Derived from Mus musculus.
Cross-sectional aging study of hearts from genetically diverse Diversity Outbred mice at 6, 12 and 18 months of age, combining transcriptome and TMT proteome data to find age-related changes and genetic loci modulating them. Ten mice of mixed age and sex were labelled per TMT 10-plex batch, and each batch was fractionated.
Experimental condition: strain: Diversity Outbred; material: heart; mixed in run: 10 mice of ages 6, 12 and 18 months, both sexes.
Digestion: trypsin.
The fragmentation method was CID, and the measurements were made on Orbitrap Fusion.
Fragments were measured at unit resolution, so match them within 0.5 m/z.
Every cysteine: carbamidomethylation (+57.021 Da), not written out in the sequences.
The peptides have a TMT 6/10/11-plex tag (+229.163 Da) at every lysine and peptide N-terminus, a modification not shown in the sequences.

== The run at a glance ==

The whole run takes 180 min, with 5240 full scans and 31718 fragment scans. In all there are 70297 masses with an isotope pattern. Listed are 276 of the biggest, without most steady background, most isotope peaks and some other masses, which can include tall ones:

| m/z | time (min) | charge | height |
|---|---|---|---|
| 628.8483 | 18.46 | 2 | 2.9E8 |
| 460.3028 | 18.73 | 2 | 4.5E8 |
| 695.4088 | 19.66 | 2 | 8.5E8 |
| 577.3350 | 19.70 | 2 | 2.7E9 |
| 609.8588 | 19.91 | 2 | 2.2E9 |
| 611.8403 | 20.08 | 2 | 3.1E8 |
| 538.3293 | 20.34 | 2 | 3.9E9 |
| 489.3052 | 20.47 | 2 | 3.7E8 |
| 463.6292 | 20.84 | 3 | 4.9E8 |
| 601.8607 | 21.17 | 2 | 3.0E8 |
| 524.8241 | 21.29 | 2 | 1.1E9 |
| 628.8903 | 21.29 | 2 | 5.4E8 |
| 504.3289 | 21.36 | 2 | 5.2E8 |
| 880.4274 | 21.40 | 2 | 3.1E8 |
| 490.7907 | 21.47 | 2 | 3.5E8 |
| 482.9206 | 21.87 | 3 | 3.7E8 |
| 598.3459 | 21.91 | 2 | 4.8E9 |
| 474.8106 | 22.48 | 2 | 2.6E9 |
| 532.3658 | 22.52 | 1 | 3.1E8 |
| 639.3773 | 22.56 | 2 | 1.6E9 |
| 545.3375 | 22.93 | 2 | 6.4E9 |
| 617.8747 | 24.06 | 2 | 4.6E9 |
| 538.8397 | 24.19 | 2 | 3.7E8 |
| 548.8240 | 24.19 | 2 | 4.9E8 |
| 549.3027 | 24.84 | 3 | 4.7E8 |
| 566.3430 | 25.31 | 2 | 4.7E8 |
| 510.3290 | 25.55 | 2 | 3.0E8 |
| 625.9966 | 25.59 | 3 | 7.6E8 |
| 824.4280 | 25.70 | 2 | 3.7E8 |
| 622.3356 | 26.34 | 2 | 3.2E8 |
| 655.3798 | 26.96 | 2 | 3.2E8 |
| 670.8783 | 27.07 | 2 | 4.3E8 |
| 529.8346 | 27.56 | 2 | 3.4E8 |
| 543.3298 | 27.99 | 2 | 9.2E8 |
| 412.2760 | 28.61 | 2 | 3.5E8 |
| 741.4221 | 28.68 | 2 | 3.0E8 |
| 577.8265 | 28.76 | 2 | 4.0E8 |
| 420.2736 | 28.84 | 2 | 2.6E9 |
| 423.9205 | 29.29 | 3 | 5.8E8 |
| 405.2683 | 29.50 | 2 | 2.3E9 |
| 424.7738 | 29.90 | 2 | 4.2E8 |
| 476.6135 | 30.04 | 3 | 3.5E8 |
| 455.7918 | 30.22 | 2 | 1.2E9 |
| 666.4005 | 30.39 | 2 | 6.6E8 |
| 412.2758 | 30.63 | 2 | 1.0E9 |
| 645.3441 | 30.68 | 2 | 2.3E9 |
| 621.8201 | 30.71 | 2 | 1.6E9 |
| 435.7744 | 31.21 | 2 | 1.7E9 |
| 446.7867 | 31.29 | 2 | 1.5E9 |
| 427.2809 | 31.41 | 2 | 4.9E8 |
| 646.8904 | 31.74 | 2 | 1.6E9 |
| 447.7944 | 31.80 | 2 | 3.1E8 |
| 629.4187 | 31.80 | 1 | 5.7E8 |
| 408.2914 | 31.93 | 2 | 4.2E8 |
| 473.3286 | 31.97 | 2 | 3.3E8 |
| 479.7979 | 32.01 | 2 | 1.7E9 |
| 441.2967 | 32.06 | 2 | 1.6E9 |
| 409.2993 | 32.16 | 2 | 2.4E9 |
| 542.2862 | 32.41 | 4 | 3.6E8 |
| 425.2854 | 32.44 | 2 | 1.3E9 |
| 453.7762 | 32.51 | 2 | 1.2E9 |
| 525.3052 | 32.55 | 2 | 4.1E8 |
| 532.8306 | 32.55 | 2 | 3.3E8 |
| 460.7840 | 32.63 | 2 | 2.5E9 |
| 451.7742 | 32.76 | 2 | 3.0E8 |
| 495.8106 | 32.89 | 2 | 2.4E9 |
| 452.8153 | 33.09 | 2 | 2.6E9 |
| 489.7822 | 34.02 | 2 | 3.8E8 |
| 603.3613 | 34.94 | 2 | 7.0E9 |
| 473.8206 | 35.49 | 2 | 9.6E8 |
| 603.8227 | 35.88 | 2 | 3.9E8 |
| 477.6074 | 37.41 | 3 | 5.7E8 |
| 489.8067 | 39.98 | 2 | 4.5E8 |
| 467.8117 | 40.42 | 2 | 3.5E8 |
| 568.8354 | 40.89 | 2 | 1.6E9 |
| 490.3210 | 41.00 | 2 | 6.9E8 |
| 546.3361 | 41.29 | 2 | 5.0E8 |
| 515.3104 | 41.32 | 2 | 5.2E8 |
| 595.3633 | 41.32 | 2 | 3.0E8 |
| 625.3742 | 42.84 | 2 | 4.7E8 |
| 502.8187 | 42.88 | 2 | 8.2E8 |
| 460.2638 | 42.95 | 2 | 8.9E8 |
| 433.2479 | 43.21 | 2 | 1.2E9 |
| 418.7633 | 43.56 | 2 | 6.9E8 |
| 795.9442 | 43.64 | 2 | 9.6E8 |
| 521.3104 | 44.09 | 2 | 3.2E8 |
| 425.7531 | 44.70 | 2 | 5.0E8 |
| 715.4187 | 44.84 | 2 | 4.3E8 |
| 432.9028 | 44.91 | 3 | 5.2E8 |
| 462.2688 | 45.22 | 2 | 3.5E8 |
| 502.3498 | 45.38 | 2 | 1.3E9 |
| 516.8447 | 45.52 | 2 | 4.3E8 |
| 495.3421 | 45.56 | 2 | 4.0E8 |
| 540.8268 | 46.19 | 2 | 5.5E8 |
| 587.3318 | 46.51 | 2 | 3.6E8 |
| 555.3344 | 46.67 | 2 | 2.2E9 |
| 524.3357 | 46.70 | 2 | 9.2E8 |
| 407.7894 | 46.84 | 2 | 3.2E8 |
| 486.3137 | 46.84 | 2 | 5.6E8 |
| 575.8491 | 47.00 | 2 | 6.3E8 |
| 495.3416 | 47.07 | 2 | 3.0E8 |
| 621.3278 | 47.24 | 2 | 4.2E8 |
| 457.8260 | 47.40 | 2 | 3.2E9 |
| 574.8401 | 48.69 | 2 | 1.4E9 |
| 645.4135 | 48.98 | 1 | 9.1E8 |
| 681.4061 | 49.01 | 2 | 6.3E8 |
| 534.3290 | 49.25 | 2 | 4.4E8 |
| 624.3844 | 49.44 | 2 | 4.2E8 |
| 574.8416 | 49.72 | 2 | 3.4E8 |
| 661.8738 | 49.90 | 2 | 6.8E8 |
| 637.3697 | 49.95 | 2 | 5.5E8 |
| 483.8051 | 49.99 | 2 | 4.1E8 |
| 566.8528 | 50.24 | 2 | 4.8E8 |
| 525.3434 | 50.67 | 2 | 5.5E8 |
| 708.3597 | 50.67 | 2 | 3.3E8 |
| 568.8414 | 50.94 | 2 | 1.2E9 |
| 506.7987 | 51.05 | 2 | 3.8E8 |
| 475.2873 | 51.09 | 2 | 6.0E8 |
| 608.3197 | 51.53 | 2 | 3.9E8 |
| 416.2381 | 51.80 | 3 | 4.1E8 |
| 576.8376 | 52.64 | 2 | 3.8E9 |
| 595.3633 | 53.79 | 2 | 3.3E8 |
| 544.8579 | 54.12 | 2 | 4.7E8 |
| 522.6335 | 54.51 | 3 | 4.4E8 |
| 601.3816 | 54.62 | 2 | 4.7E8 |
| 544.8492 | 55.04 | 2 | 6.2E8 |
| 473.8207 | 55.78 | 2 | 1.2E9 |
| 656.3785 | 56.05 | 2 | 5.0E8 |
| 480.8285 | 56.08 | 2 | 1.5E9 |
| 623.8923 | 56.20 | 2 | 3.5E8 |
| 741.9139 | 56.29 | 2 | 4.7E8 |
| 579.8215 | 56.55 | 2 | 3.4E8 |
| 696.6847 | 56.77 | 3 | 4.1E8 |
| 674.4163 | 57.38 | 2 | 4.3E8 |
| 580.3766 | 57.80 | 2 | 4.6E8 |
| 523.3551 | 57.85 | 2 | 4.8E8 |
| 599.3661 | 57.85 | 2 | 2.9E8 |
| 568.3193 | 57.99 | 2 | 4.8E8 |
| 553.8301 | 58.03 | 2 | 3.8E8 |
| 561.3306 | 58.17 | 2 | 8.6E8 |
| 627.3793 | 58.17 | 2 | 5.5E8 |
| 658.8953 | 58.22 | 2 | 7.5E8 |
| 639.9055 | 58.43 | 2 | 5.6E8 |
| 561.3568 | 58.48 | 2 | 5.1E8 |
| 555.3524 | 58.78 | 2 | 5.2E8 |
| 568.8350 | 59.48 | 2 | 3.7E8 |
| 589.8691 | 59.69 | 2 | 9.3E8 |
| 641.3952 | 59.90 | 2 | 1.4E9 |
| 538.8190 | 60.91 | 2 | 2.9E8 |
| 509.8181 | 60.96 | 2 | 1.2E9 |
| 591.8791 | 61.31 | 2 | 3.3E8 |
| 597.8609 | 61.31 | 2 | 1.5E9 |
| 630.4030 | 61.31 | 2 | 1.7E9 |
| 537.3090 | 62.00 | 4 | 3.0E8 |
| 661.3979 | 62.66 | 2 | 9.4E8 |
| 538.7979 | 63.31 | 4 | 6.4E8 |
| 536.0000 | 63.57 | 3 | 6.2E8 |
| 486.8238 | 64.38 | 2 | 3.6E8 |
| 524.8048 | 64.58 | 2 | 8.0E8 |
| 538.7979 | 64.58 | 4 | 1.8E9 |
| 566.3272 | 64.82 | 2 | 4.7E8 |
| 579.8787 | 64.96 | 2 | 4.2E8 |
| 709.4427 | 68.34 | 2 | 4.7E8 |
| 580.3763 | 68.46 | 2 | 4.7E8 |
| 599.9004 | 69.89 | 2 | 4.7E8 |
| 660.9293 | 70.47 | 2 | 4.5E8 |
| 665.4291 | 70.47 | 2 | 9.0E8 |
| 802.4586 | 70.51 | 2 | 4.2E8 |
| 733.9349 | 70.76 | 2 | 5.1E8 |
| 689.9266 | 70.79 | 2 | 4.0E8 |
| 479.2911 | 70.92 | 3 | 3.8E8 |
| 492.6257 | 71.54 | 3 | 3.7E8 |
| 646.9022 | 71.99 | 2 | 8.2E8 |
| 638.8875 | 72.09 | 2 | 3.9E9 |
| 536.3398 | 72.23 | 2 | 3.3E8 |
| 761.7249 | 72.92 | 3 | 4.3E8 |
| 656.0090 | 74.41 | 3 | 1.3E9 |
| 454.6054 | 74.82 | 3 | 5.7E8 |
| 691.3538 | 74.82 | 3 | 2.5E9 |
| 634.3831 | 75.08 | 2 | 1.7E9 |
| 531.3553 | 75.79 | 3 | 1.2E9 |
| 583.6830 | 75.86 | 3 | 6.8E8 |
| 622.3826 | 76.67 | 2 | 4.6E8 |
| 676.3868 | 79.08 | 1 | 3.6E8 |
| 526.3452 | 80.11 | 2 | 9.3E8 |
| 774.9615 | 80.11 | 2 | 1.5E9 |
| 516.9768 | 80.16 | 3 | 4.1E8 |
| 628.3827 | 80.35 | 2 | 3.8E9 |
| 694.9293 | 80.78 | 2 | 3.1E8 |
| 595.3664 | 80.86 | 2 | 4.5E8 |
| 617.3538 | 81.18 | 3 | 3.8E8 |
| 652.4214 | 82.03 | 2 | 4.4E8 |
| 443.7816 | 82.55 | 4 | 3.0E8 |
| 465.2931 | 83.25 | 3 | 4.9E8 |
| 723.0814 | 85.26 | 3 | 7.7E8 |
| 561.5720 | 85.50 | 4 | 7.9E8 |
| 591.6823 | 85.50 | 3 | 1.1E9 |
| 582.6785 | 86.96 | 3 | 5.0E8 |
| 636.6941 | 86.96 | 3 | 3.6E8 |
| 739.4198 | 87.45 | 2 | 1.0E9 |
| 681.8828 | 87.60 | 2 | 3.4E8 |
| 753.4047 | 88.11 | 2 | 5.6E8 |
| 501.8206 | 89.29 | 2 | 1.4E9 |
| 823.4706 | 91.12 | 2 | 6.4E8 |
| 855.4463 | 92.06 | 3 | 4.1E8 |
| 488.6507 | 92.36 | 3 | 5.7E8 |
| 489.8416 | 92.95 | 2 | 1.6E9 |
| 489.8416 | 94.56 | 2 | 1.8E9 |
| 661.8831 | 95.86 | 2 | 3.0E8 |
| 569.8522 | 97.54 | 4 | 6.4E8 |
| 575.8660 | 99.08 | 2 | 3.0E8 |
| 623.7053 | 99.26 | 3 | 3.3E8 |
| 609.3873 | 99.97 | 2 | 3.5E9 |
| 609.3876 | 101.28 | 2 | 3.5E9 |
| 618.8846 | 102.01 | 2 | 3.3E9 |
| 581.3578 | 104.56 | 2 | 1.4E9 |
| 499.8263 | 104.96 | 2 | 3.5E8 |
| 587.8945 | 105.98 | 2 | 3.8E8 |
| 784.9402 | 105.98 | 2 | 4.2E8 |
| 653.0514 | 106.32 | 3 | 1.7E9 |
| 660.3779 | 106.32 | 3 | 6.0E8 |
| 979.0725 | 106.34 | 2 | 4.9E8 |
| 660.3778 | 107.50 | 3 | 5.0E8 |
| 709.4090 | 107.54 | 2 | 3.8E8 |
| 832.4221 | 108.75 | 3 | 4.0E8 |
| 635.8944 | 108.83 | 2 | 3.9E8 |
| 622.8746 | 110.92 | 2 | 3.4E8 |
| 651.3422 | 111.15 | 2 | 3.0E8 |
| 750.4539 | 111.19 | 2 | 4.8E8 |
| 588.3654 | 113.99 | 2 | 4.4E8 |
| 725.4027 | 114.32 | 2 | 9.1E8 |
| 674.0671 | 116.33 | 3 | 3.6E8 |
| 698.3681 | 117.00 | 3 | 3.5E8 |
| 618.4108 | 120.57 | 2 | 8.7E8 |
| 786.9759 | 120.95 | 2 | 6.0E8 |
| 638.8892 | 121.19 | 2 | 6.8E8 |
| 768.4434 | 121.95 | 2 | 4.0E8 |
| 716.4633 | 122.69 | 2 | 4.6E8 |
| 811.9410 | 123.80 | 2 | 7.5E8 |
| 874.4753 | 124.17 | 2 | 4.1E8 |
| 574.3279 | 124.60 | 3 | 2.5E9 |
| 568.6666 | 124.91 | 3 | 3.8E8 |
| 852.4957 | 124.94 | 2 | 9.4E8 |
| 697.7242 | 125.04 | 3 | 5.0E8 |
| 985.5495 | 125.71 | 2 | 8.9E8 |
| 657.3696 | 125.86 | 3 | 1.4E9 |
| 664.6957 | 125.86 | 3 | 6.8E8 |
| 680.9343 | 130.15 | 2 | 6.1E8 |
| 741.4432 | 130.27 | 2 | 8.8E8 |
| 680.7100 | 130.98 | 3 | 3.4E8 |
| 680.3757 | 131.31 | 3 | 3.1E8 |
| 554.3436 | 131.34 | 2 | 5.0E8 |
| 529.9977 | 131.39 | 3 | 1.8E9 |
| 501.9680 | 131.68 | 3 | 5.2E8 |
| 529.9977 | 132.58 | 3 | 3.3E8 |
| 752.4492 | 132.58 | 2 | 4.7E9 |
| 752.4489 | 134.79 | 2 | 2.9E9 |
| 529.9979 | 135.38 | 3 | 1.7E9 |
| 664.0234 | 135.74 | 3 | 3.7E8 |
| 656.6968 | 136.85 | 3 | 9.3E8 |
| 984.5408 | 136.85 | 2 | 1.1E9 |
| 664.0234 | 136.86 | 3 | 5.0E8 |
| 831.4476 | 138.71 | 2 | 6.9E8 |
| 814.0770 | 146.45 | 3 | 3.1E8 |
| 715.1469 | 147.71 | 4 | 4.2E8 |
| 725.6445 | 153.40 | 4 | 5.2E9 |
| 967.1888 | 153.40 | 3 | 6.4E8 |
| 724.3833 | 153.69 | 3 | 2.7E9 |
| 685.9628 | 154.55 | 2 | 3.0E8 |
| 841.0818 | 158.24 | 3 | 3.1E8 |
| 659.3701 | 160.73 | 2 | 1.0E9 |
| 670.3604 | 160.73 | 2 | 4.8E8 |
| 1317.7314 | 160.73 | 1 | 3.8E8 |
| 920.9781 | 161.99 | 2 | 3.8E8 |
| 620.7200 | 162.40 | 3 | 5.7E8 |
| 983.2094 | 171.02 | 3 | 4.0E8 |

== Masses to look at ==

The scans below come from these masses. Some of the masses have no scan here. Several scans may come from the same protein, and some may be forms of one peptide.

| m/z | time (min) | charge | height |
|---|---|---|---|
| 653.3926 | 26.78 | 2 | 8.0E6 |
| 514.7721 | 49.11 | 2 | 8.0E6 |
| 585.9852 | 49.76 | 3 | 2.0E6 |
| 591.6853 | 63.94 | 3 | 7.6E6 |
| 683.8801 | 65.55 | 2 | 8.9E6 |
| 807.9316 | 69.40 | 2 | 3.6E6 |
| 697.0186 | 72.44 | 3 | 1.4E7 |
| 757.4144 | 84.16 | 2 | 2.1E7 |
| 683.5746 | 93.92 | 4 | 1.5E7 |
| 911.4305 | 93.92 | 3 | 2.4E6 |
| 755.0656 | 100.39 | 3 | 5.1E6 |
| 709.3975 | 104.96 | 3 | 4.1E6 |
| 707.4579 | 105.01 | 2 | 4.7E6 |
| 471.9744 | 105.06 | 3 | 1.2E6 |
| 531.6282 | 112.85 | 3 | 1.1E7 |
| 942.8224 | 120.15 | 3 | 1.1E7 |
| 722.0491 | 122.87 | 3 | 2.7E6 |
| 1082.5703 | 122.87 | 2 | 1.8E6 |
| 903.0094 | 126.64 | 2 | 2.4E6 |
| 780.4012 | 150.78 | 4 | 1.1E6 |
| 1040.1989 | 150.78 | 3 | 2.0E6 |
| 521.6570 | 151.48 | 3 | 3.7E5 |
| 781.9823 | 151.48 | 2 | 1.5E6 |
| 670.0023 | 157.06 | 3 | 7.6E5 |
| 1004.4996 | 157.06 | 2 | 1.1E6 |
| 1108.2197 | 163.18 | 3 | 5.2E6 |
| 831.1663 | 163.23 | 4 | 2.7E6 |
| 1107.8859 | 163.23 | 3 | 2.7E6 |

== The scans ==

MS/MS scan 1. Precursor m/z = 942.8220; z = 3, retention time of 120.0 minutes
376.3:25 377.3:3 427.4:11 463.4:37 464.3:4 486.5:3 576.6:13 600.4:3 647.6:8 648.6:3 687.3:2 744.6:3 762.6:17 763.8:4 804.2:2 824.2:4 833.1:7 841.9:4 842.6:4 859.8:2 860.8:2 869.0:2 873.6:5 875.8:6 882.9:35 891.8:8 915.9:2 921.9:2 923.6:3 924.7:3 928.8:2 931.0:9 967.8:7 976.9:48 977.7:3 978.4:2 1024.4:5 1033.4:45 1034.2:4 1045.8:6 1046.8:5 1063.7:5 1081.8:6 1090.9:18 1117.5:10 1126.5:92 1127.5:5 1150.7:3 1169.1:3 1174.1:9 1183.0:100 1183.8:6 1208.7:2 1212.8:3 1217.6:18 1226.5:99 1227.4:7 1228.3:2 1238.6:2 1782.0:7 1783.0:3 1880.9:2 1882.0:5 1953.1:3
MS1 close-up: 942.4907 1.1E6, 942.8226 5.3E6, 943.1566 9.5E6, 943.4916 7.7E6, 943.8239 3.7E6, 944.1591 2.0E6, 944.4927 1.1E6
Peaks accounted for:
- 376.3: y1 +K
- 463.4: y2 +S
- 576.6: y3 +L
- 647.6: y4 +A
- 762.6: y5 +D
- 875.8: y6 +L
- 1045.8: y8 +VA
- 882.9: y15++
- 486.5: b2 +QQ
- 600.4: b3 +N
- 1063.7: b8
- 1150.7: b9 +S
- 1782.0: b15
- 1880.9: b16 +V
- 976.9: b17++ +A
- 1033.4: b18++ +L
- 1090.9: b19++ +D
- 1126.5: b20++ +A
- 1183.0: b21++ +L
- 1226.5: b22++ +S
- 744.6: y5-H2O
- 928.8: y7-H2O
- 873.6: y15-H2O++
- 833.1: b14-H2O++
- 967.8: b17-H2O++
- 1081.8: b19-H2O++
- 1117.5: b20-H2O++
- 1174.1: b21-H2O++
- 1217.6: b22-H2O++
- 377.3: y1 isotope
- 464.3: y2 isotope
- 648.6: y4 isotope
- 763.8: y5 isotope
- 1046.8: y8 isotope
- 1783.0: b15 isotope
What it could be:
- QQNSN(deam)GGFSSTQDTVVALDALSK, 90%

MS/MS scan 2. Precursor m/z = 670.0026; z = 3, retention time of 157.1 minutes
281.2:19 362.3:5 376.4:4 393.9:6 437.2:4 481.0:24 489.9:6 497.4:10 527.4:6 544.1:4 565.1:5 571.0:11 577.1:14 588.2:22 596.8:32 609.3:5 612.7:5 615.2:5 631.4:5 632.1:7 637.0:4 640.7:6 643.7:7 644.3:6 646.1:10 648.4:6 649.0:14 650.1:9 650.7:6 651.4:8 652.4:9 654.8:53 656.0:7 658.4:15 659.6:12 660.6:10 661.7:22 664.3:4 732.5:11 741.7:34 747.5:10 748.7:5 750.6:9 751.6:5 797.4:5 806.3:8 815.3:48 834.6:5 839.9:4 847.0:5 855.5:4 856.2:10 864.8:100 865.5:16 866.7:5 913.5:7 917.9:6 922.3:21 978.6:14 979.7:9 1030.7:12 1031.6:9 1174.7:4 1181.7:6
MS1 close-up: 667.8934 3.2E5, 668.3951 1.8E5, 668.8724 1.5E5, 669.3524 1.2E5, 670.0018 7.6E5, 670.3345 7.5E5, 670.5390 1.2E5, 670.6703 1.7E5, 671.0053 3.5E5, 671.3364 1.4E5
Peaks accounted for:
- 281.2: y2 +DF
- 527.4: y4 +FV
- 834.6: y7 +SGY
- 1030.7: y9 +PV
- 497.4: b3 +APV
- 747.5: b5 +YS
- 978.6: b8 +GSS
- 489.9: b8++
- 1174.7: b10 +PV
- 588.2: b10++
- 741.7: b13++ +SGY
- 815.3: b14++ +F
- 864.8: b15++ +V
- 922.3: b16++ +D
- 362.3: y3-H2O
- 481.0: b8-H2O++
- 732.5: b13-H2O++
- 855.5: b15-H2O++
- 979.7: b8 isotope
- 1031.6: y9 isotope
What it could be:
- APVYSGSSPVSGYFVDF, 80%

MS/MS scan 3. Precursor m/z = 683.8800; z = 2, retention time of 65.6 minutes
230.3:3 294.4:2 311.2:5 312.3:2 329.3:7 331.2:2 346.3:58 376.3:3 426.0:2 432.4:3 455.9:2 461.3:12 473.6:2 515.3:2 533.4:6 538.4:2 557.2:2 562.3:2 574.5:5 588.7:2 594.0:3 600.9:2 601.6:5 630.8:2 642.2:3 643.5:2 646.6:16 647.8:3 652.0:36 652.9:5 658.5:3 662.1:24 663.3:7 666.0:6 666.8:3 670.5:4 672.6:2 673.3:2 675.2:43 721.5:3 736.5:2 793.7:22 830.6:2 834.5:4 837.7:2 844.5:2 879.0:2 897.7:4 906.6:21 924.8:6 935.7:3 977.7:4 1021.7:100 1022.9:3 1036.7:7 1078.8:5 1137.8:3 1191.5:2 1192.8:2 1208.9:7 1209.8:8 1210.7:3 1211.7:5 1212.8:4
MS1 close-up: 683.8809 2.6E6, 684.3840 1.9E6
Peaks accounted for:
- 346.3: y3 +GNR
- 461.3: y4 +N(deam)
- 574.5: y5 +L
- 721.5: y6 +F
- 834.5: y7 +I
- 935.7: y8 +T
- 1036.7: y9 +T
- 331.2: b1 +T
- 432.4: b2 +T
- 533.4: b3 +T
- 646.6: b4 +I
- 793.7: b5 +F
- 906.6: b6 +L
- 1021.7: b7 +N(deam)
- 1078.8: b8 +G
- 1192.8: b9 +N
- 329.3: y3-NH3
- 675.2: p-H2O++
- 647.8: b4 isotope
What it could be:
- TTTIFLN(deam)GNR, 99%

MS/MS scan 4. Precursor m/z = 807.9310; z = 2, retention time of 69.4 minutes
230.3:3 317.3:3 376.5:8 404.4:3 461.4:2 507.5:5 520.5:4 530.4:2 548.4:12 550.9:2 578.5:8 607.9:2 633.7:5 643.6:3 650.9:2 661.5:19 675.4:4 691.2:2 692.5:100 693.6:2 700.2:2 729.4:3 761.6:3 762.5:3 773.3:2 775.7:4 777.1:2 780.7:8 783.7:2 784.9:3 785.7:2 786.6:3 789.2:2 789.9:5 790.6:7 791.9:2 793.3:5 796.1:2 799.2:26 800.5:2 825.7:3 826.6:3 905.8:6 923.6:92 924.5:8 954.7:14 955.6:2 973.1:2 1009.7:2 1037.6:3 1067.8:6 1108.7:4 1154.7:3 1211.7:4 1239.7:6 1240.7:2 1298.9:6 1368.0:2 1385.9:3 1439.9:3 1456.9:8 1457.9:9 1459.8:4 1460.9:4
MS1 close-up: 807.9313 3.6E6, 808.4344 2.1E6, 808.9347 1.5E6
Peaks accounted for:
- 376.5: y1 +K
- 507.5: y2 +M
- 578.5: y3 +A
- 692.5: y4 +N
- 954.7: y6 +FN(deam)
- 1067.8: y7 +L
- 1154.7: y8 +S
- 1298.9: y10 +SG
- 317.3: b1 +S
- 461.4: b3 +SG
- 548.4: b4 +S
- 661.5: b5 +L
- 923.6: b7 +FN(deam)
- 1037.6: b8 +N
- 1108.7: b9 +A
- 1239.7: b10 +M
- 675.4: y4-NH3
- 530.4: b4-H2O
- 643.6: b5-H2O
- 520.5: a4
- 799.2: p-H2O++
- 693.6: y4 isotope
- 924.5: b7 isotope
- 955.6: y6 isotope
- 1240.7: b10 isotope
What it could be:
- SSGSLFN(deam)NAMK, 98%

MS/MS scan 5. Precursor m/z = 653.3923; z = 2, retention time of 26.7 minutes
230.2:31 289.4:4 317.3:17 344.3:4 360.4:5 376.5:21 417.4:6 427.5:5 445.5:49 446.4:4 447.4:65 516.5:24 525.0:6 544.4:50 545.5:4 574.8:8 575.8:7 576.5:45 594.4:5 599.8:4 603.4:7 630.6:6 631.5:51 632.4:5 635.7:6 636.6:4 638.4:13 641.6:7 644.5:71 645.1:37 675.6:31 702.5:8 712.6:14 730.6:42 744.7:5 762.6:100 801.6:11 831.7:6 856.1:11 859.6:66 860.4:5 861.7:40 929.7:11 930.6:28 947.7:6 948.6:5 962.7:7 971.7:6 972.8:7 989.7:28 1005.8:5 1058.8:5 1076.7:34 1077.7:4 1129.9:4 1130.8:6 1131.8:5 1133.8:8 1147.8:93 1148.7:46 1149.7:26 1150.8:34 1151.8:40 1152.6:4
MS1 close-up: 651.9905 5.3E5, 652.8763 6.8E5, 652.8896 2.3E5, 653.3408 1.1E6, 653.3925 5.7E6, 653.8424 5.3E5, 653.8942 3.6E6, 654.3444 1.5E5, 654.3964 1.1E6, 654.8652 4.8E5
Peaks accounted for:
- 376.5: y1 +K
- 447.4: y2 +A
- 576.5: y3 +E
- 675.6: y4 +V
- 762.6: y5 +S
- 861.7: y6 +V
- 989.7: y7 +Q
- 317.3: b1 +S
- 445.5: b2 +Q
- 544.4: b3 +V
- 631.5: b4 +S
- 730.6: b5 +V
- 859.6: b6 +E
- 930.6: b7 +A
- 971.7: y7-H2O
- 427.5: b2-H2O
- 712.6: b5-H2O
- 289.4: a1
- 417.4: a2
- 516.5: a3
- 831.7: a6
- 644.5: p-H2O++
- 446.4: b2 isotope
- 545.5: b3 isotope
- 632.4: b4 isotope
What it could be:
- SQVSVEAK, 99%

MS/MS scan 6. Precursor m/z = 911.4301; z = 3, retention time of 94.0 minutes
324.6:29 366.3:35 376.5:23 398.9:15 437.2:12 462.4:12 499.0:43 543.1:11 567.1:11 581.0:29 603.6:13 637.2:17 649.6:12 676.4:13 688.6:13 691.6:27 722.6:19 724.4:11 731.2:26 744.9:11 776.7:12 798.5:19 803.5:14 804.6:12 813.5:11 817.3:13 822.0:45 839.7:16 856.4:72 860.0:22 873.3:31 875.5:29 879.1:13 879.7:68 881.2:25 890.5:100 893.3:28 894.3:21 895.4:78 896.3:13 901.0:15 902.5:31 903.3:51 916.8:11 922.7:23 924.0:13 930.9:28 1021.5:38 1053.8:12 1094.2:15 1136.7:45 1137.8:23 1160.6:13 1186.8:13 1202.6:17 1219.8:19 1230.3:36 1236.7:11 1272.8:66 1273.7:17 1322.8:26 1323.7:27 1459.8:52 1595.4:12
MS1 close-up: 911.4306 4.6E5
Peaks accounted for:
- 1021.5: y8
- 1136.7: y9 +D
- 1322.8: y10 +W
- 1459.8: y11 +H
- 649.6: b4
- 398.9: b5++ +F
- 499.0: b7++ +AE
- 1272.8: b9 +YL
- 637.2: b9++
- 798.5: b11++ +HW
- 856.4: b12++ +D
- 803.5: y6-H2O
- 924.0: y14-H2O++
- 1137.8: y9 isotope
- 1273.7: b9 isotope
- 1323.7: y10 isotope
What it could be:
- QGPHFAEYLHWDVTEECEVR as its M+1 isotope, 70%

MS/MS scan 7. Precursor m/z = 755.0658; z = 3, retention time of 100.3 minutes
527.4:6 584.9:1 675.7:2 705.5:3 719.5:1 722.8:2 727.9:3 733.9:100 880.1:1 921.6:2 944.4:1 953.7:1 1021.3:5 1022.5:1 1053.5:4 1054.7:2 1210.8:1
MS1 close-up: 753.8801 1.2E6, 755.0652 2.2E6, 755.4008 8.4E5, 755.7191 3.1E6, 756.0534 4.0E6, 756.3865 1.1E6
Peaks accounted for: no ion series assigned
What it could be: no peptide assigned

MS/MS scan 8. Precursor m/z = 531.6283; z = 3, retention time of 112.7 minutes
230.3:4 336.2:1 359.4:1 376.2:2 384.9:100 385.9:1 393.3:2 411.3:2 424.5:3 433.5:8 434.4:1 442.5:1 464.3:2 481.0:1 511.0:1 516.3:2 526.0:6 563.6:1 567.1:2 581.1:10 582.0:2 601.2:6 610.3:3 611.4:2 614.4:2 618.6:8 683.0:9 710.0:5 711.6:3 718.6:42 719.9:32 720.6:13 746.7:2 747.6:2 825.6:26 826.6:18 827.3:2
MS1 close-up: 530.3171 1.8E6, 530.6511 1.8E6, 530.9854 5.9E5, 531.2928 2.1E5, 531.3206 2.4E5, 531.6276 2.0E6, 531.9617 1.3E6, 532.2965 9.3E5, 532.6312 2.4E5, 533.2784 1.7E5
Peaks accounted for:
- 384.9: y5++
- 393.3: b1 +Y
- 825.6: b5
- 581.1: b8++ +LAE(na)
- 526.0: p-H2O+++
- 826.6: b5 isotope
What it could be:
- YAVFDLAEGK with a sodium ion in place of a proton (+21.982 Da) (unlocalised), 90%

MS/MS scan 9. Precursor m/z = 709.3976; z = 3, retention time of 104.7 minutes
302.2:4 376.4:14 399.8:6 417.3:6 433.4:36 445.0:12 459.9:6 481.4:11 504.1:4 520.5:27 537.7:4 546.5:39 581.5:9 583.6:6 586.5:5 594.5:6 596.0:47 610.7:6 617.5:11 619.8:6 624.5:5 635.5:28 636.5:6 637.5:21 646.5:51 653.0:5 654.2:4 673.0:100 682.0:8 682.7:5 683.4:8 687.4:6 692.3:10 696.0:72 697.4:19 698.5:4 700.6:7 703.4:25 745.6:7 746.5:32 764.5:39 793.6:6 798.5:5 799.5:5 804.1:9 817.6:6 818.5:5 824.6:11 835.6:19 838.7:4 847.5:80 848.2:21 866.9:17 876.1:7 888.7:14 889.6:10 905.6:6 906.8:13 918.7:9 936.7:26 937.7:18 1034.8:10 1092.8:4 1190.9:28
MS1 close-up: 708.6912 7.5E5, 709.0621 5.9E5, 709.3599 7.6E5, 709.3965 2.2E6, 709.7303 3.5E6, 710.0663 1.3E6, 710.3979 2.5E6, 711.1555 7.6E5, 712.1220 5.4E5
Peaks accounted for:
- 376.4: y1 +K
- 433.4: y2 +G
- 520.5: y3 +S
- 635.5: y4 +D
- 764.5: y5 +E
- 835.6: y6 +A
- 936.7: y7 +T
- 1092.8: y9 +GV
- 793.6: b5
- 906.8: b6 +I
- 1034.8: b7 +Q
- 546.5: b8++ +G
- 1190.9: b9 +V
- 596.0: b9++
- 646.5: b10++ +T
- 682.0: b11++ +A
- 746.5: b12++ +E
- 804.1: b13++ +D
- 847.5: b14++ +S
- 876.1: b15++ +G
- 617.5: y4-H2O
- 817.6: y6-H2O
- 918.7: y7-H2O
- 888.7: b6-H2O
- 637.5: b10-H2O++
- 673.0: b11-H2O++
- 838.7: b14-H2O++
- 636.5: y4 isotope
- 889.6: b6-H2O isotope
- 937.7: y7 isotope
What it could be:
- YVSLTIQGVTAEDSGK, 99%

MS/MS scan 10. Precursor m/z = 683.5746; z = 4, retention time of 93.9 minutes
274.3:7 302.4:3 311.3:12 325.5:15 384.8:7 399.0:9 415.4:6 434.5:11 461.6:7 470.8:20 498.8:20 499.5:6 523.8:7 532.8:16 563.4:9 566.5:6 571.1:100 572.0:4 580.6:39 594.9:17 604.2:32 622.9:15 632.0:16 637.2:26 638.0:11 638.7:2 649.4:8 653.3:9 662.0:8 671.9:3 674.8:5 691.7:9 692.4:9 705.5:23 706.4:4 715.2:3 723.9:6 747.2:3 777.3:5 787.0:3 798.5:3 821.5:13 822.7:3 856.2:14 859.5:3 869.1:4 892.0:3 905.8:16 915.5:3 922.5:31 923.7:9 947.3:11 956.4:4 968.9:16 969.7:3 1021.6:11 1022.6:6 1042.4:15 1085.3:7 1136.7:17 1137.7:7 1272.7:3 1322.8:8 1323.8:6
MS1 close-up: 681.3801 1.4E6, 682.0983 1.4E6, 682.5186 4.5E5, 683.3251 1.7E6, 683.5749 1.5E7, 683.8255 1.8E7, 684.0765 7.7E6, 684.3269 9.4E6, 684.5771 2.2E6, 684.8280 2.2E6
Peaks accounted for:
- 274.3: y2 +VR
- 563.4: y4 +CE
- 692.4: y5 +E
- 821.5: y6 +E
- 922.5: y7 +T
- 1021.6: y8 +V
- 1136.7: y9 +D
- 1322.8: y10 +W
- 662.0: y10++
- 787.0: y12++ +LH
- 968.9: y15++ +AEY
- 1042.4: y16++ +F
- 415.4: b2 +QG
- 649.4: b4 +PH
- 325.5: b4++
- 399.0: b5++ +F
- 434.5: b6++ +A
- 498.8: b7++ +E
- 580.6: b8++ +Y
- 1272.7: b9 +L
- 637.2: b9++
- 705.5: b10++ +H
- 470.8: b10+++
- 798.5: b11++ +W
- 532.8: b11+++
- 856.2: b12++ +D
- 571.1: b12+++
- 905.8: b13++ +V
- 604.2: b13+++
- 956.4: b14++ +T
- 1085.3: b16++ +EE
- 859.5: y13-H2O++
- 947.3: b14-H2O++
- 822.7: y6 isotope
- 923.7: y7 isotope
- 1022.6: y8 isotope
- 1137.7: y9 isotope
- 1323.8: y10 isotope
What it could be:
- QGPHFAEYLHWDVTEECEVR, 99%

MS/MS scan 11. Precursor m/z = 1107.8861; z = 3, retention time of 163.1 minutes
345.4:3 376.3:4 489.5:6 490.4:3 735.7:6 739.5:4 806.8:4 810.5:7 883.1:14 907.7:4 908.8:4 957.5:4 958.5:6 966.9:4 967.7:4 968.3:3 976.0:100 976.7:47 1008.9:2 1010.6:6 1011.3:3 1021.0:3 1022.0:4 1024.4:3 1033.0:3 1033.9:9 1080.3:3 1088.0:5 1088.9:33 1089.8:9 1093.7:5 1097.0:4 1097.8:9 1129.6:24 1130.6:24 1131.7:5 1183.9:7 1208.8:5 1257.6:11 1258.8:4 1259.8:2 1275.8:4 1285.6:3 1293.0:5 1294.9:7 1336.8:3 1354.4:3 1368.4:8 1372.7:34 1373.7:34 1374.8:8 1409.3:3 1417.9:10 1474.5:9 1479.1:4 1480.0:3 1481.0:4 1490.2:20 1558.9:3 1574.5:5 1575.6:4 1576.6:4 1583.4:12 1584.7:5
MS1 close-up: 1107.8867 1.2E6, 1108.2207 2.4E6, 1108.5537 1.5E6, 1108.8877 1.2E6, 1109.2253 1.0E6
Peaks accounted for:
- 376.3: y1 +K
- 735.7: y4 +FVL
- 806.8: y5 +A
- 907.7: y6 +T
- 1479.1: y11
- 976.0: y15++
- 345.4: b1 +D
- 739.5: b5
- 810.5: b6 +A
- 957.5: b7 +F
- 1129.6: b9 +GD
- 1257.6: b10 +Q
- 1372.7: b11 +N(deam)
- 1373.7: b11 isotope
- 1480.0: y11 isotope
What it could be:
- DGSYSAFGDQN(deam)GEREGNTWLTAFVLK, 80%
- DGSYSAFGDQNGEREGN(deam)TWLTAFVLK, 10%

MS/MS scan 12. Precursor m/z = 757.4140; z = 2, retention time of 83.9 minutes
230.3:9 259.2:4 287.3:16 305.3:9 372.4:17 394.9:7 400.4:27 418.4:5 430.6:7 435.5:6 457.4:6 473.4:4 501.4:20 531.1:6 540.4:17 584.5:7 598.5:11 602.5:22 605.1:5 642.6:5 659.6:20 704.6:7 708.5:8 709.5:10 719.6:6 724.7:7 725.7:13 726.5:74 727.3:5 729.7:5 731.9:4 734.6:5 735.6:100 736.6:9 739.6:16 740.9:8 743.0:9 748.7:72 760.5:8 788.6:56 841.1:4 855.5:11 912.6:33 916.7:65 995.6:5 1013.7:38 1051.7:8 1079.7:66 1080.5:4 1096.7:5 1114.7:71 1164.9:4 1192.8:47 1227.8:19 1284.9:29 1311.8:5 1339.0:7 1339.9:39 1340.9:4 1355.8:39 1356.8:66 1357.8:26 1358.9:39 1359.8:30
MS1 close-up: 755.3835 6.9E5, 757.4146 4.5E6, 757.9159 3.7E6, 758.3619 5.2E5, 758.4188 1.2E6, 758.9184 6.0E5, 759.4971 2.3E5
Peaks accounted for:
- 435.5: y3 +IFR
- 598.5: y4 +Y
- 726.5: y5 +Q
- 855.5: y6 +E
- 912.6: y7 +G
- 1013.7: y8 +T
- 1114.7: y9 +T
- 1227.8: y10 +L
- 287.3: b1 +G
- 400.4: b2 +L
- 501.4: b3 +T
- 602.5: b4 +T
- 659.6: b5 +G
- 788.6: b6 +E
- 916.7: b7 +Q
- 1079.7: b8 +Y
- 1192.8: b9 +I
- 1339.9: b10 +F
- 305.3: y2-NH3
- 418.4: y3-NH3
- 708.5: y5-H2O
- 709.5: y5-NH3
- 995.6: y8-H2O
- 1096.7: y9-H2O
- 584.5: b4-H2O
- 259.2: a1
- 372.4: a2
- 473.4: a3
- 760.5: a6
- 1051.7: a8
- 1164.9: a9
- 1311.8: a10
- 748.7: p-H2O++
- 1080.5: b8 isotope
- 1340.9: b10 isotope
What it could be:
- GLTTGEQYIFR, 99%

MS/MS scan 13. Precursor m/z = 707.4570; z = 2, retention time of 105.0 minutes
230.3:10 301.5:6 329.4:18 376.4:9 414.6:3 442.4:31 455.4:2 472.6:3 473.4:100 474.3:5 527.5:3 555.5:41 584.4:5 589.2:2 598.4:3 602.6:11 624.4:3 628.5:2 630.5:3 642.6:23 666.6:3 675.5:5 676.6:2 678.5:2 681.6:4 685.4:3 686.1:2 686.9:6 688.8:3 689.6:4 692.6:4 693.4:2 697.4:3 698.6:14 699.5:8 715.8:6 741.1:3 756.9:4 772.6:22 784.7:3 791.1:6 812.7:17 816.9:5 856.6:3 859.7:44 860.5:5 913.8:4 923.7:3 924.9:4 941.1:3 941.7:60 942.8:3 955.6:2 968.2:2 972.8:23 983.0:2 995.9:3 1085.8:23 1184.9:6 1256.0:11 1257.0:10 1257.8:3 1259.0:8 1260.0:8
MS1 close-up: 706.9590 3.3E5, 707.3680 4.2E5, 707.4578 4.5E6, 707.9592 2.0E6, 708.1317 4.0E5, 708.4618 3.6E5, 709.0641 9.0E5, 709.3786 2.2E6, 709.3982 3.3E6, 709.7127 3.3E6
Peaks accounted for:
- 376.4: y1 +K
- 473.4: y2 +P
- 602.6: y3 +E
- 772.6: y5 +GL
- 859.7: y6 +S
- 972.8: y7 +I
- 1085.8: y8 +L
- 329.4: b1 +V
- 442.4: b2 +L
- 555.5: b3 +I
- 642.6: b4 +S
- 812.7: b6 +GL
- 941.7: b7 +E
- 455.4: y2-H2O
- 584.4: y3-H2O
- 955.6: y7-NH3
- 681.6: b5-H2O
- 923.7: b7-H2O
- 301.5: a1
- 414.6: a2
- 527.5: a3
- 784.7: a6
- 913.8: a7
- 474.3: y2 isotope
- 860.5: y6 isotope
- 942.8: b7 isotope
What it could be:
- VLISGLEPK, 99%

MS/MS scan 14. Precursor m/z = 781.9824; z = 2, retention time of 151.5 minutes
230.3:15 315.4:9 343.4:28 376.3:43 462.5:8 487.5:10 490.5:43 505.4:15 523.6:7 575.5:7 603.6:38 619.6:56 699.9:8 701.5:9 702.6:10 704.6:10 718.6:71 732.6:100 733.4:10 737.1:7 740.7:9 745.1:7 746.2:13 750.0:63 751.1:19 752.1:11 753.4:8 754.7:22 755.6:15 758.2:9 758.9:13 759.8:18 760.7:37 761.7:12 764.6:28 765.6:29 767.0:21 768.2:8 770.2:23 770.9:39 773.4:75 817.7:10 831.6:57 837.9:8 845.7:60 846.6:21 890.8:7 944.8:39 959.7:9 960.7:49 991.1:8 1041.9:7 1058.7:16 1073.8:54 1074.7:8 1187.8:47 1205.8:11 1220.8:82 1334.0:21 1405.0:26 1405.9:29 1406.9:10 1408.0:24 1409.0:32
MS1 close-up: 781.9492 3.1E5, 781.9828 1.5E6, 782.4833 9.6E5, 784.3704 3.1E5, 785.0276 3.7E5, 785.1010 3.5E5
Peaks accounted for:
- 376.3: y1 +K
- 505.4: y2 +E
- 619.6: y3 +N
- 718.6: y4 +V
- 831.6: y5 +I
- 960.7: y6 +E
- 1073.8: y7 +L
- 1220.8: y8 +F
- 343.4: b1 +L
- 490.5: b2 +F
- 603.6: b3 +L
- 732.6: b4 +E
- 845.7: b5 +I
- 944.8: b6 +V
- 1058.7: b7 +N
- 1187.8: b8 +E
- 487.5: y2-H2O
- 701.5: y4-NH3
- 1041.9: b7-NH3
- 315.4: a1
- 462.5: a2
- 575.5: a3
- 817.7: a5
- 773.4: p-H2O++
- 733.4: b4 isotope
- 846.6: b5 isotope
- 1074.7: y7 isotope
What it could be:
- LFLEIVNEK, 99%

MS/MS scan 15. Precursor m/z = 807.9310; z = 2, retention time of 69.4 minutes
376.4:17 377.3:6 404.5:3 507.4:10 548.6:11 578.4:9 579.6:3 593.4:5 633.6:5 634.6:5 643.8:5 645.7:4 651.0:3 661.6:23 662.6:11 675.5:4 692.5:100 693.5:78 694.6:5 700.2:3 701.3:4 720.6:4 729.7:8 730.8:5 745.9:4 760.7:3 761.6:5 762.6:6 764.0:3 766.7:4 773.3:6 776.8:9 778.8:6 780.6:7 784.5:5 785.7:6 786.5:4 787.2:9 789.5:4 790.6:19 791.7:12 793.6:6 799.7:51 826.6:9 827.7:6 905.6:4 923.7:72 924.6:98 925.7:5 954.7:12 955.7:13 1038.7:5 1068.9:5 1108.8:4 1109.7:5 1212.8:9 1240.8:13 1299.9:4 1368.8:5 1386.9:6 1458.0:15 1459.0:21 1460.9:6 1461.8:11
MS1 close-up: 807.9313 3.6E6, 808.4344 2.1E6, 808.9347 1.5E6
Same precursor as scan 4 and at about the same time. Shared peaks include scan 4's b4, b5, b7, b9, y2, y3, y4 and y6.
Peaks accounted for:
- 507.4: y2 +MK
- 578.4: y3 +A
- 692.5: y4 +N
- 954.7: y6 +FN(deam)
- 548.6: b4
- 661.6: b5 +L
- 923.7: b7 +FN(deam)
- 1108.8: b9 +NA
- 675.5: y4-NH3
- 789.5: y5-H2O
- 790.6: b6-H2O
- 905.6: b7-H2O
- 633.6: a5
- 780.6: a6
- 376.4: y1 or a2
- 662.6: b5 isotope
- 791.7: b6-H2O isotope
What it could be:
- SSGSLFN(deam)NAMK, 99%

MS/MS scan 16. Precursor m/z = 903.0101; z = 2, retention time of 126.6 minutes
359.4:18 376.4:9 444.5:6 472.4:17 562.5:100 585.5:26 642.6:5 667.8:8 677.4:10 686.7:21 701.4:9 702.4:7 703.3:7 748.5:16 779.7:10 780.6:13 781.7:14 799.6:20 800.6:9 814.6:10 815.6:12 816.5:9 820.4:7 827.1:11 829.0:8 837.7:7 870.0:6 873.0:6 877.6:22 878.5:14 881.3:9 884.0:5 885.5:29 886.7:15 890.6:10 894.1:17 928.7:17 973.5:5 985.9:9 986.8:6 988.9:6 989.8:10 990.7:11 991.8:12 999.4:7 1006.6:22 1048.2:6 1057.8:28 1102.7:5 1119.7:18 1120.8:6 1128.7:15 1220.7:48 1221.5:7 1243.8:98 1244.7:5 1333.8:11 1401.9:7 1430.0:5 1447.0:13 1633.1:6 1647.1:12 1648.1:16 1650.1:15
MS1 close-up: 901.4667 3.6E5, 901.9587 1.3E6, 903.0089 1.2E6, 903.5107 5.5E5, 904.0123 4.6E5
Peaks accounted for:
- 376.4: y1 +K
- 562.5: y2 +W
- 677.4: y3 +D
- 748.5: y4 +A
- 877.6: y5 +E
- 1006.6: y6 +E
- 1119.7: y7 +L
- 1220.7: y8 +T
- 1333.8: y9 +L
- 667.8: y9++
- 1447.0: y10 +L
- 359.4: b1 +E
- 472.4: b2 +L
- 585.5: b3 +L
- 686.7: b4 +T
- 799.6: b5 +L
- 928.7: b6 +E
- 1057.8: b7 +E
- 1128.7: b8 +A
- 1243.8: b9 +D
- 1102.7: y7-NH3
- 781.7: b5-H2O
- 444.5: a2
- 1401.9: a10
- 894.1: p-H2O++
- 800.6: b5 isotope
- 878.5: y5 isotope
- 1120.8: y7 isotope
- 1244.7: b9 isotope
What it could be:
- ELLTLEEADWK, 99%

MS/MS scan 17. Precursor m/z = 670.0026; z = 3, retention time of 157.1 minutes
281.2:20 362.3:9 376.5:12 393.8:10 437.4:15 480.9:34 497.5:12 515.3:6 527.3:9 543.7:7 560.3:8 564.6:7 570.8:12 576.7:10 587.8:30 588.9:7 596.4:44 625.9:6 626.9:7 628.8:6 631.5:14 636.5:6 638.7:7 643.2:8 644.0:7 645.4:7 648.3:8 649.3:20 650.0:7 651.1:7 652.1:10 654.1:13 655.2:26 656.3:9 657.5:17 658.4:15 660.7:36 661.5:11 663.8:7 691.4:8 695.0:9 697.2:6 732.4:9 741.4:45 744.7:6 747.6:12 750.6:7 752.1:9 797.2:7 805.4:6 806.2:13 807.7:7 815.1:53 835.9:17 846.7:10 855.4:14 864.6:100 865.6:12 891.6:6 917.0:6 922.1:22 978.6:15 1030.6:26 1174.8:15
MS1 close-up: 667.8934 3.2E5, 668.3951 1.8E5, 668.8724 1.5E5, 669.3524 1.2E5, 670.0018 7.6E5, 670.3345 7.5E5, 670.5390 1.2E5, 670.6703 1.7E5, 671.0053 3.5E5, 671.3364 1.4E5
Peaks accounted for:
- 281.2: y2 +DF
- 527.3: y4 +FV
- 1030.6: y9
- 497.5: b3 +APV
- 747.6: b5 +YS
- 891.6: b7 +GS
- 978.6: b8 +S
- 1174.8: b10 +PV
- 587.8: b10++
- 631.5: b11++ +S
- 741.4: b13++ +GY
- 815.1: b14++ +F
- 864.6: b15++ +V
- 922.1: b16++ +D
- 362.3: y3-H2O
- 480.9: b8-H2O++
- 806.2: b14-H2O++
What it could be:
- APVYSGSSPVSGYFVDF, 90%

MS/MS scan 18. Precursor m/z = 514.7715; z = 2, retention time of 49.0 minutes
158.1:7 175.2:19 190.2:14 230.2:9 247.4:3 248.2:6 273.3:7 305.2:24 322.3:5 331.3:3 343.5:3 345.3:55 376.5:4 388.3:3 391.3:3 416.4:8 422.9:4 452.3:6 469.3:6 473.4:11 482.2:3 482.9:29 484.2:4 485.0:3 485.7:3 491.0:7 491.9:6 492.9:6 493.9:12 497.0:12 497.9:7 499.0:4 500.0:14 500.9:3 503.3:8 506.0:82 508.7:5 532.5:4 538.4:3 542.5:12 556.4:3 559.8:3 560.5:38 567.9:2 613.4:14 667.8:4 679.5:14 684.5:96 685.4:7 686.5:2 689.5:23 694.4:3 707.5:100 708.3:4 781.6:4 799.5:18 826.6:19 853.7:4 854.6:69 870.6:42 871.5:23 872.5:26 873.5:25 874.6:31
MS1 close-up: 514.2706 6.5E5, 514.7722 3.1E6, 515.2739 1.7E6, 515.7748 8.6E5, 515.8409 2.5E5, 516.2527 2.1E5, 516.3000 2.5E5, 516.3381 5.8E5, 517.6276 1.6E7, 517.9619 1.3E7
Peaks accounted for:
- 175.2: y1 +R
- 322.3: y2 +F
- 469.3: y3 +F
- 556.4: y4 +S
- 613.4: y5 +G
- 684.5: y6 +A
- 345.3: b1 +D
- 416.4: b2 +A
- 473.4: b3 +G
- 560.5: b4 +S
- 707.5: b5 +F
- 854.6: b6 +F
- 305.2: y2-NH3
- 452.3: y3-NH3
- 538.4: y4-H2O
- 689.5: b5-H2O
- 388.3: a2
- 826.6: a6
- 506.0: p-H2O++
- 685.4: y6 isotope
What it could be:
- DAGSFFR, 99%

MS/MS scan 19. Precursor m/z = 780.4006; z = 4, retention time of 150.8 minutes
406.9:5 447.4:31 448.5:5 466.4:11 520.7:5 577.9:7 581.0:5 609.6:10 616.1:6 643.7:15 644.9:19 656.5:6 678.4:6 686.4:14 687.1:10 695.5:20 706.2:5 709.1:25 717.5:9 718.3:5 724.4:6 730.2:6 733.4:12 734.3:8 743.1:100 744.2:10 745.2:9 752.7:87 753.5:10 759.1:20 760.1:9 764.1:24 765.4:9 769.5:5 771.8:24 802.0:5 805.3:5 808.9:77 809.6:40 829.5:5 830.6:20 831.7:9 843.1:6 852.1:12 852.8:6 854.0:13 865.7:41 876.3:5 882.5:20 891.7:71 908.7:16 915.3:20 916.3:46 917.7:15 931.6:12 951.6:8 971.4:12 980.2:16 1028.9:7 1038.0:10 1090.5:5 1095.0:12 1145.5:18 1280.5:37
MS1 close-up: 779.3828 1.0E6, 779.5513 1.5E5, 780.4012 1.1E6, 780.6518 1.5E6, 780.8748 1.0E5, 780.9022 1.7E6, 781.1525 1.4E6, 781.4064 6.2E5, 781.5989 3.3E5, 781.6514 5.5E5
Peaks accounted for:
- 447.4: y2 +AK
- 577.9: y8++
- 643.7: y9++ +M
- 709.1: y10++ +M
- 865.7: y13++ +ILS
- 916.3: y14++ +T
- 951.6: y15++ +A
- 980.2: y16++ +G
- 1095.0: y18++ +ND
- 730.2: y18+++
- 1145.5: y19++ +T
- 616.1: b4
- 717.5: b5 +T
- 830.6: b6 +I
- 931.6: b7 +T
- 466.4: b7++
- 695.5: b12++
- 852.1: b15++ +ILS
- 917.7: b16++ +M
- 1280.5: b22++
- 743.1: b13-H2O++
- 843.1: b15-H2O++
- 908.7: b16-H2O++
- 808.9: y12++ or b14++
- 448.5: y2 isotope
- 718.3: b5 isotope
- 831.7: b6 isotope
What it could be:
- DGDVTITNDGATILSMMDVDHQIAK, 99%

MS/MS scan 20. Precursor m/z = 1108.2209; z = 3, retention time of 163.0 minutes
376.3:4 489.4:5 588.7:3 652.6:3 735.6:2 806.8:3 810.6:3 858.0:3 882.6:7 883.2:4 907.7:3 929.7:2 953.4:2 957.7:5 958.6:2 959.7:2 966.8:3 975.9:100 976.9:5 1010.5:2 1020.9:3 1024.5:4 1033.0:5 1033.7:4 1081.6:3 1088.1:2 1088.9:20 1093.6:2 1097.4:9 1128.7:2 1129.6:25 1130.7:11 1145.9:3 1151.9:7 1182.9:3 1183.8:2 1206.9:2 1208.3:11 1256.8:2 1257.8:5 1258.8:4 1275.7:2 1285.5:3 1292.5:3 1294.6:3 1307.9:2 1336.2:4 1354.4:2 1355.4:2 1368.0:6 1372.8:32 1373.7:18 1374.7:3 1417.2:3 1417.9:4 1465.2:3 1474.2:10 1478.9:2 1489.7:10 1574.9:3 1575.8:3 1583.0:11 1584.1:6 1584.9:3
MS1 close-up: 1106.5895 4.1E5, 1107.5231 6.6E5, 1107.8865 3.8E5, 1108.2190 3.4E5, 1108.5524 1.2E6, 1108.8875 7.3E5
Peaks accounted for:
- 376.3: y1 +K
- 735.6: y4 +FVL
- 806.8: y5 +A
- 907.7: y6 +T
- 1020.9: y7 +L
- 1206.9: y8 +W
- 1307.9: y9 +T
- 1478.9: y11 +GN
- 882.6: y13++ +RE
- 975.9: y15++ +GE
- 1097.4: y17++ +QN(deam)
- 1256.8: y20++ +FGD
- 1292.5: y21++ +A
- 652.6: b4
- 810.6: b6 +SA
- 957.7: b7 +F
- 1129.6: b9 +GD
- 1257.8: b10 +Q
- 1372.8: b11 +N(deam)
- 858.0: b14++ +GER
- 1151.9: b19++
- 1208.3: b20++ +L
- 1368.0: b23++ +TAF
- 1474.2: b25++ +VL
- 958.6: b7 isotope
- 1130.7: b9 isotope
- 1373.7: b11 isotope
What it could be:
- DGSYSAFGDQN(deam)GEREGNTWLTAFVLK as its M+1 isotope, 90%

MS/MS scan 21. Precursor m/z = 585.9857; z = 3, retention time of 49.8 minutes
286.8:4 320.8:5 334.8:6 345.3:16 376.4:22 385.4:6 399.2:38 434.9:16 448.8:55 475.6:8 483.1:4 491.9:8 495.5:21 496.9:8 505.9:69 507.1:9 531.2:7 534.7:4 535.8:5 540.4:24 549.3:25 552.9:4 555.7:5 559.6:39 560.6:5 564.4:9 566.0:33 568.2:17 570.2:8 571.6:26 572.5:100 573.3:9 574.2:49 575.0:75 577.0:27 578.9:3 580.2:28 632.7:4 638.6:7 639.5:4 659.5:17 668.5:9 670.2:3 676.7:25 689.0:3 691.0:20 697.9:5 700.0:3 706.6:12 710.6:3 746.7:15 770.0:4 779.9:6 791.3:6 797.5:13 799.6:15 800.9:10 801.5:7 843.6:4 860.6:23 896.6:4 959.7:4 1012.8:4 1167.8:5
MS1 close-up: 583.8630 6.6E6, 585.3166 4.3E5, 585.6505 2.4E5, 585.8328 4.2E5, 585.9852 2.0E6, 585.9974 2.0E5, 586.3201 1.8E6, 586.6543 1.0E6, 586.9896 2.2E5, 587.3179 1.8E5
Peaks accounted for:
- 376.4: y1 +K
- 475.6: y2 +V
- 572.5: y3 +P
- 286.8: y3++
- 659.5: y4 +S
- 746.7: y5 +S
- 860.6: y6 +N
- 959.7: y7 +V
- 706.6: y10++ +WHE
- 345.3: b1 +N(deam)
- 668.5: b3 +WH
- 334.8: b3++
- 797.5: b4 +E
- 399.2: b4++
- 896.6: b5 +V
- 448.8: b5++
- 505.9: b6++ +N
- 549.3: b7++ +S
- 691.0: b10++ +SPV
- 843.6: y6-NH3
- 496.9: b6-H2O++
- 540.4: b7-H2O++
- 580.2: p-H2O+++
What it could be:
- N(deam)WHEVNSSPVK, 99%

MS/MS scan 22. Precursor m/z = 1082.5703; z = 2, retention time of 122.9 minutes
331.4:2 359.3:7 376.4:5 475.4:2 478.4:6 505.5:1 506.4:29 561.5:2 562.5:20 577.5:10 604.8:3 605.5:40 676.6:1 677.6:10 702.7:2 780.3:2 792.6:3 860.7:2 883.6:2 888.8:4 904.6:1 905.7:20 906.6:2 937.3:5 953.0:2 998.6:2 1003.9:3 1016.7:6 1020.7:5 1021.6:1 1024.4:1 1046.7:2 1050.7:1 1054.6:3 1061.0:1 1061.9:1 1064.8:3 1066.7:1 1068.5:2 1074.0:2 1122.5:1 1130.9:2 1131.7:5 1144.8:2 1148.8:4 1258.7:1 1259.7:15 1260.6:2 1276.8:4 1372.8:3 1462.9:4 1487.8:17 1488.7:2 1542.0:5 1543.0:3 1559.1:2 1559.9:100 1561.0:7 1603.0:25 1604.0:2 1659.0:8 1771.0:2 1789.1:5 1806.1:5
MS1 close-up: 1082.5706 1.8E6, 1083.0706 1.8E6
Peaks accounted for:
- 376.4: y1 +K
- 475.4: y2 +V
- 562.5: y3 +S
- 677.6: y4 +D
- 792.6: y5 +D
- 905.7: y6 +L
- 1020.7: y7 +D
- 1148.8: y8 +Q
- 1276.8: y9 +Q
- 1462.9: y10 +W
- 1559.9: y11 +P
- 1659.0: y12 +V
- 1806.1: y13 +F
- 359.3: b1 +E
- 506.4: b2 +F
- 605.5: b3 +V
- 702.7: b4 +P
- 1016.7: b6 +WQ
- 1144.8: b7 +Q
- 1259.7: b8 +D
- 1372.8: b9 +L
- 1487.8: b10 +D
- 1603.0: b11 +D
- 1131.7: y8-NH3
- 1258.7: y9-H2O
- 1542.0: y11-H2O
- 998.6: b6-H2O
- 1771.0: b13-H2O
- 331.4: a1
- 478.4: a2
- 577.5: a3
- 906.6: y6 isotope
- 1021.6: y7 isotope
- 1260.6: b8 isotope
- 1488.7: b10 isotope
- 1561.0: y11 isotope
- 1604.0: b11 isotope
What it could be:
- EFVPWQQDLDDSVK, 99%

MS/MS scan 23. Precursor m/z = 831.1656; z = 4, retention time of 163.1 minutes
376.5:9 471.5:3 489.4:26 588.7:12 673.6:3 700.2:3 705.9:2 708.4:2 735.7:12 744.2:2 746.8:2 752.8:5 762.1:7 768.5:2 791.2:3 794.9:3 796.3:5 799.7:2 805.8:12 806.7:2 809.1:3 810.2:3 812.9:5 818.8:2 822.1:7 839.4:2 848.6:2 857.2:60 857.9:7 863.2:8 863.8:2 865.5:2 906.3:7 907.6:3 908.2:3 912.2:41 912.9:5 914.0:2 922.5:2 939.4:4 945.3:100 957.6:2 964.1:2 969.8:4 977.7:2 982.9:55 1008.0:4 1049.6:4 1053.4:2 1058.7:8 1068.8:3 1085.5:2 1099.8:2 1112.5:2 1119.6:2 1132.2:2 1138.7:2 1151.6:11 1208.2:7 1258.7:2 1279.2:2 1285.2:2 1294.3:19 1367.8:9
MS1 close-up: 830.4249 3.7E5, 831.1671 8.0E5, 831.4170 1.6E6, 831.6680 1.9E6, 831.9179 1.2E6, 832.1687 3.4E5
Peaks accounted for:
- 376.5: y1 +K
- 588.7: y3 +VL
- 735.7: y4 +F
- 945.3: y23+++
- 957.6: b7
- 922.5: b15++
- 1058.7: b18++ +GNT
- 1151.6: b19++ +W
- 1208.2: b20++ +L
- 1294.3: b22++ +TA
- 1367.8: b23++ +F
- 1049.6: b18-H2O++
- 1285.2: b22-H2O++
- 489.4: b3 or y2
What it could be:
- DGSYSAFGDQN(deam)GEREGNTWLTAFVLK, 90%
- DGSYSAFGDQ(deam)NGEREGNTWLTAFVLK, 5%

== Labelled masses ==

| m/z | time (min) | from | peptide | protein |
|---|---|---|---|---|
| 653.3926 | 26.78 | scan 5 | SQVSVEAK | Tnxb |
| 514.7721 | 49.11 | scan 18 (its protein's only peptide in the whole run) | DAGSFFR | Adck1 (rests on one peptide) |
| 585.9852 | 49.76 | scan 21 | N(deam)WHEVNSSPVK | Myom2 |
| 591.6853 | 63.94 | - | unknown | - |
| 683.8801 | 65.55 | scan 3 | TTTIFLN(deam)GNR | Tnxb |
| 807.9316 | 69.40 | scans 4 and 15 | SSGSLFN(deam)NAMK | Mug1 |
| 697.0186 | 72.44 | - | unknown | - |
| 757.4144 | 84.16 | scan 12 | GLTTGEQYIFR | Myom2 |
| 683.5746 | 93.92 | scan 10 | QGPHFAEYLHWDVTEECEVR | Myom2 |
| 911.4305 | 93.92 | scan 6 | QGPHFAEYLHWDVTEECEVR as its M+1 isotope (uncertain) | Myom2, if the peptide is right |
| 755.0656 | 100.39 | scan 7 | unknown | - |
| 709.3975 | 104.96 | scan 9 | YVSLTIQGVTAEDSGK | Myom2 |
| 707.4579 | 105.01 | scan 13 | VLISGLEPK | Tnxb |
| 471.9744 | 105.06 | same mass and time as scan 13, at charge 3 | VLISGLEPK | Tnxb |
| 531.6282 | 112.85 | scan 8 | YAVFDLAEGK with a sodium ion in place of a proton (+21.982 Da); the site is not settled | Myom2 |
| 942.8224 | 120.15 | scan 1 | QQNSN(deam)GGFSSTQDTVVALDALSK | Mug1 (or a close relative) |
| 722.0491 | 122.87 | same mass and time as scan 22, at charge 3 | EFVPWQQDLDDSVK | Prkab2 |
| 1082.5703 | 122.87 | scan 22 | EFVPWQQDLDDSVK | Prkab2 |
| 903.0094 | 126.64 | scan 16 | ELLTLEEADWK | Gpld1 |
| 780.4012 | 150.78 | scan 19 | DGDVTITNDGATILSMMDVDHQIAK | Cct5 |
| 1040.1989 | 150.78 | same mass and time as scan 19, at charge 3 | DGDVTITNDGATILSMMDVDHQIAK | Cct5 |
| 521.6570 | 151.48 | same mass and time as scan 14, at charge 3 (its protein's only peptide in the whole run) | LFLEIVNEK | Abhd6 (rests on one peptide) |
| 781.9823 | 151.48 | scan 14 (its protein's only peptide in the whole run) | LFLEIVNEK | Abhd6 (rests on one peptide) |
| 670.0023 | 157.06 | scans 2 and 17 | APVYSGSSPVSGYFVDF | Myom2 |
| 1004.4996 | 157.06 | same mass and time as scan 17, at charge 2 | APVYSGSSPVSGYFVDF | Myom2 |
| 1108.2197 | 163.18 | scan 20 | DGSYSAFGDQN(deam)GEREGNTWLTAFVLK as its M+1 isotope | Mug1 (or a close relative) |
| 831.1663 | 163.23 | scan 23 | DGSYSAFGDQN(deam)GEREGNTWLTAFVLK (site uncertain) | Mug1 (or a close relative) |
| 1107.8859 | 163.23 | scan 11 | DGSYSAFGDQN(deam)GEREGNTWLTAFVLK (site uncertain) | Mug1 (or a close relative) |

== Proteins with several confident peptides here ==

- Scans 1, 4, 11, 15, 20 and 23: 3 peptides of Murinoglobulin-1 (Mug1, P28665). These scans cover residues 1024-1049, 1084-1094 and 1243-1265 of its 1476 residues. 2 of the peptides could also come from a close relative.
- Scans 3, 5 and 13: 3 peptides of Tenascin XB (Tnxb, A0A5F8MPH8). These scans cover residues 1978-1985, 3721-3729 and 4155-4164 of its 4356 residues.
- Scans 8, 9, 10, 12, 17 and 21: 6 peptides of Myomesin 2 (Myom2, Q14BI5). These scans cover residues 570-579, 673-683, 756-766, 835-851, 1128-1147 and 1400-1415 of its 1463 residues. Scans 2 and 6 may belong here too.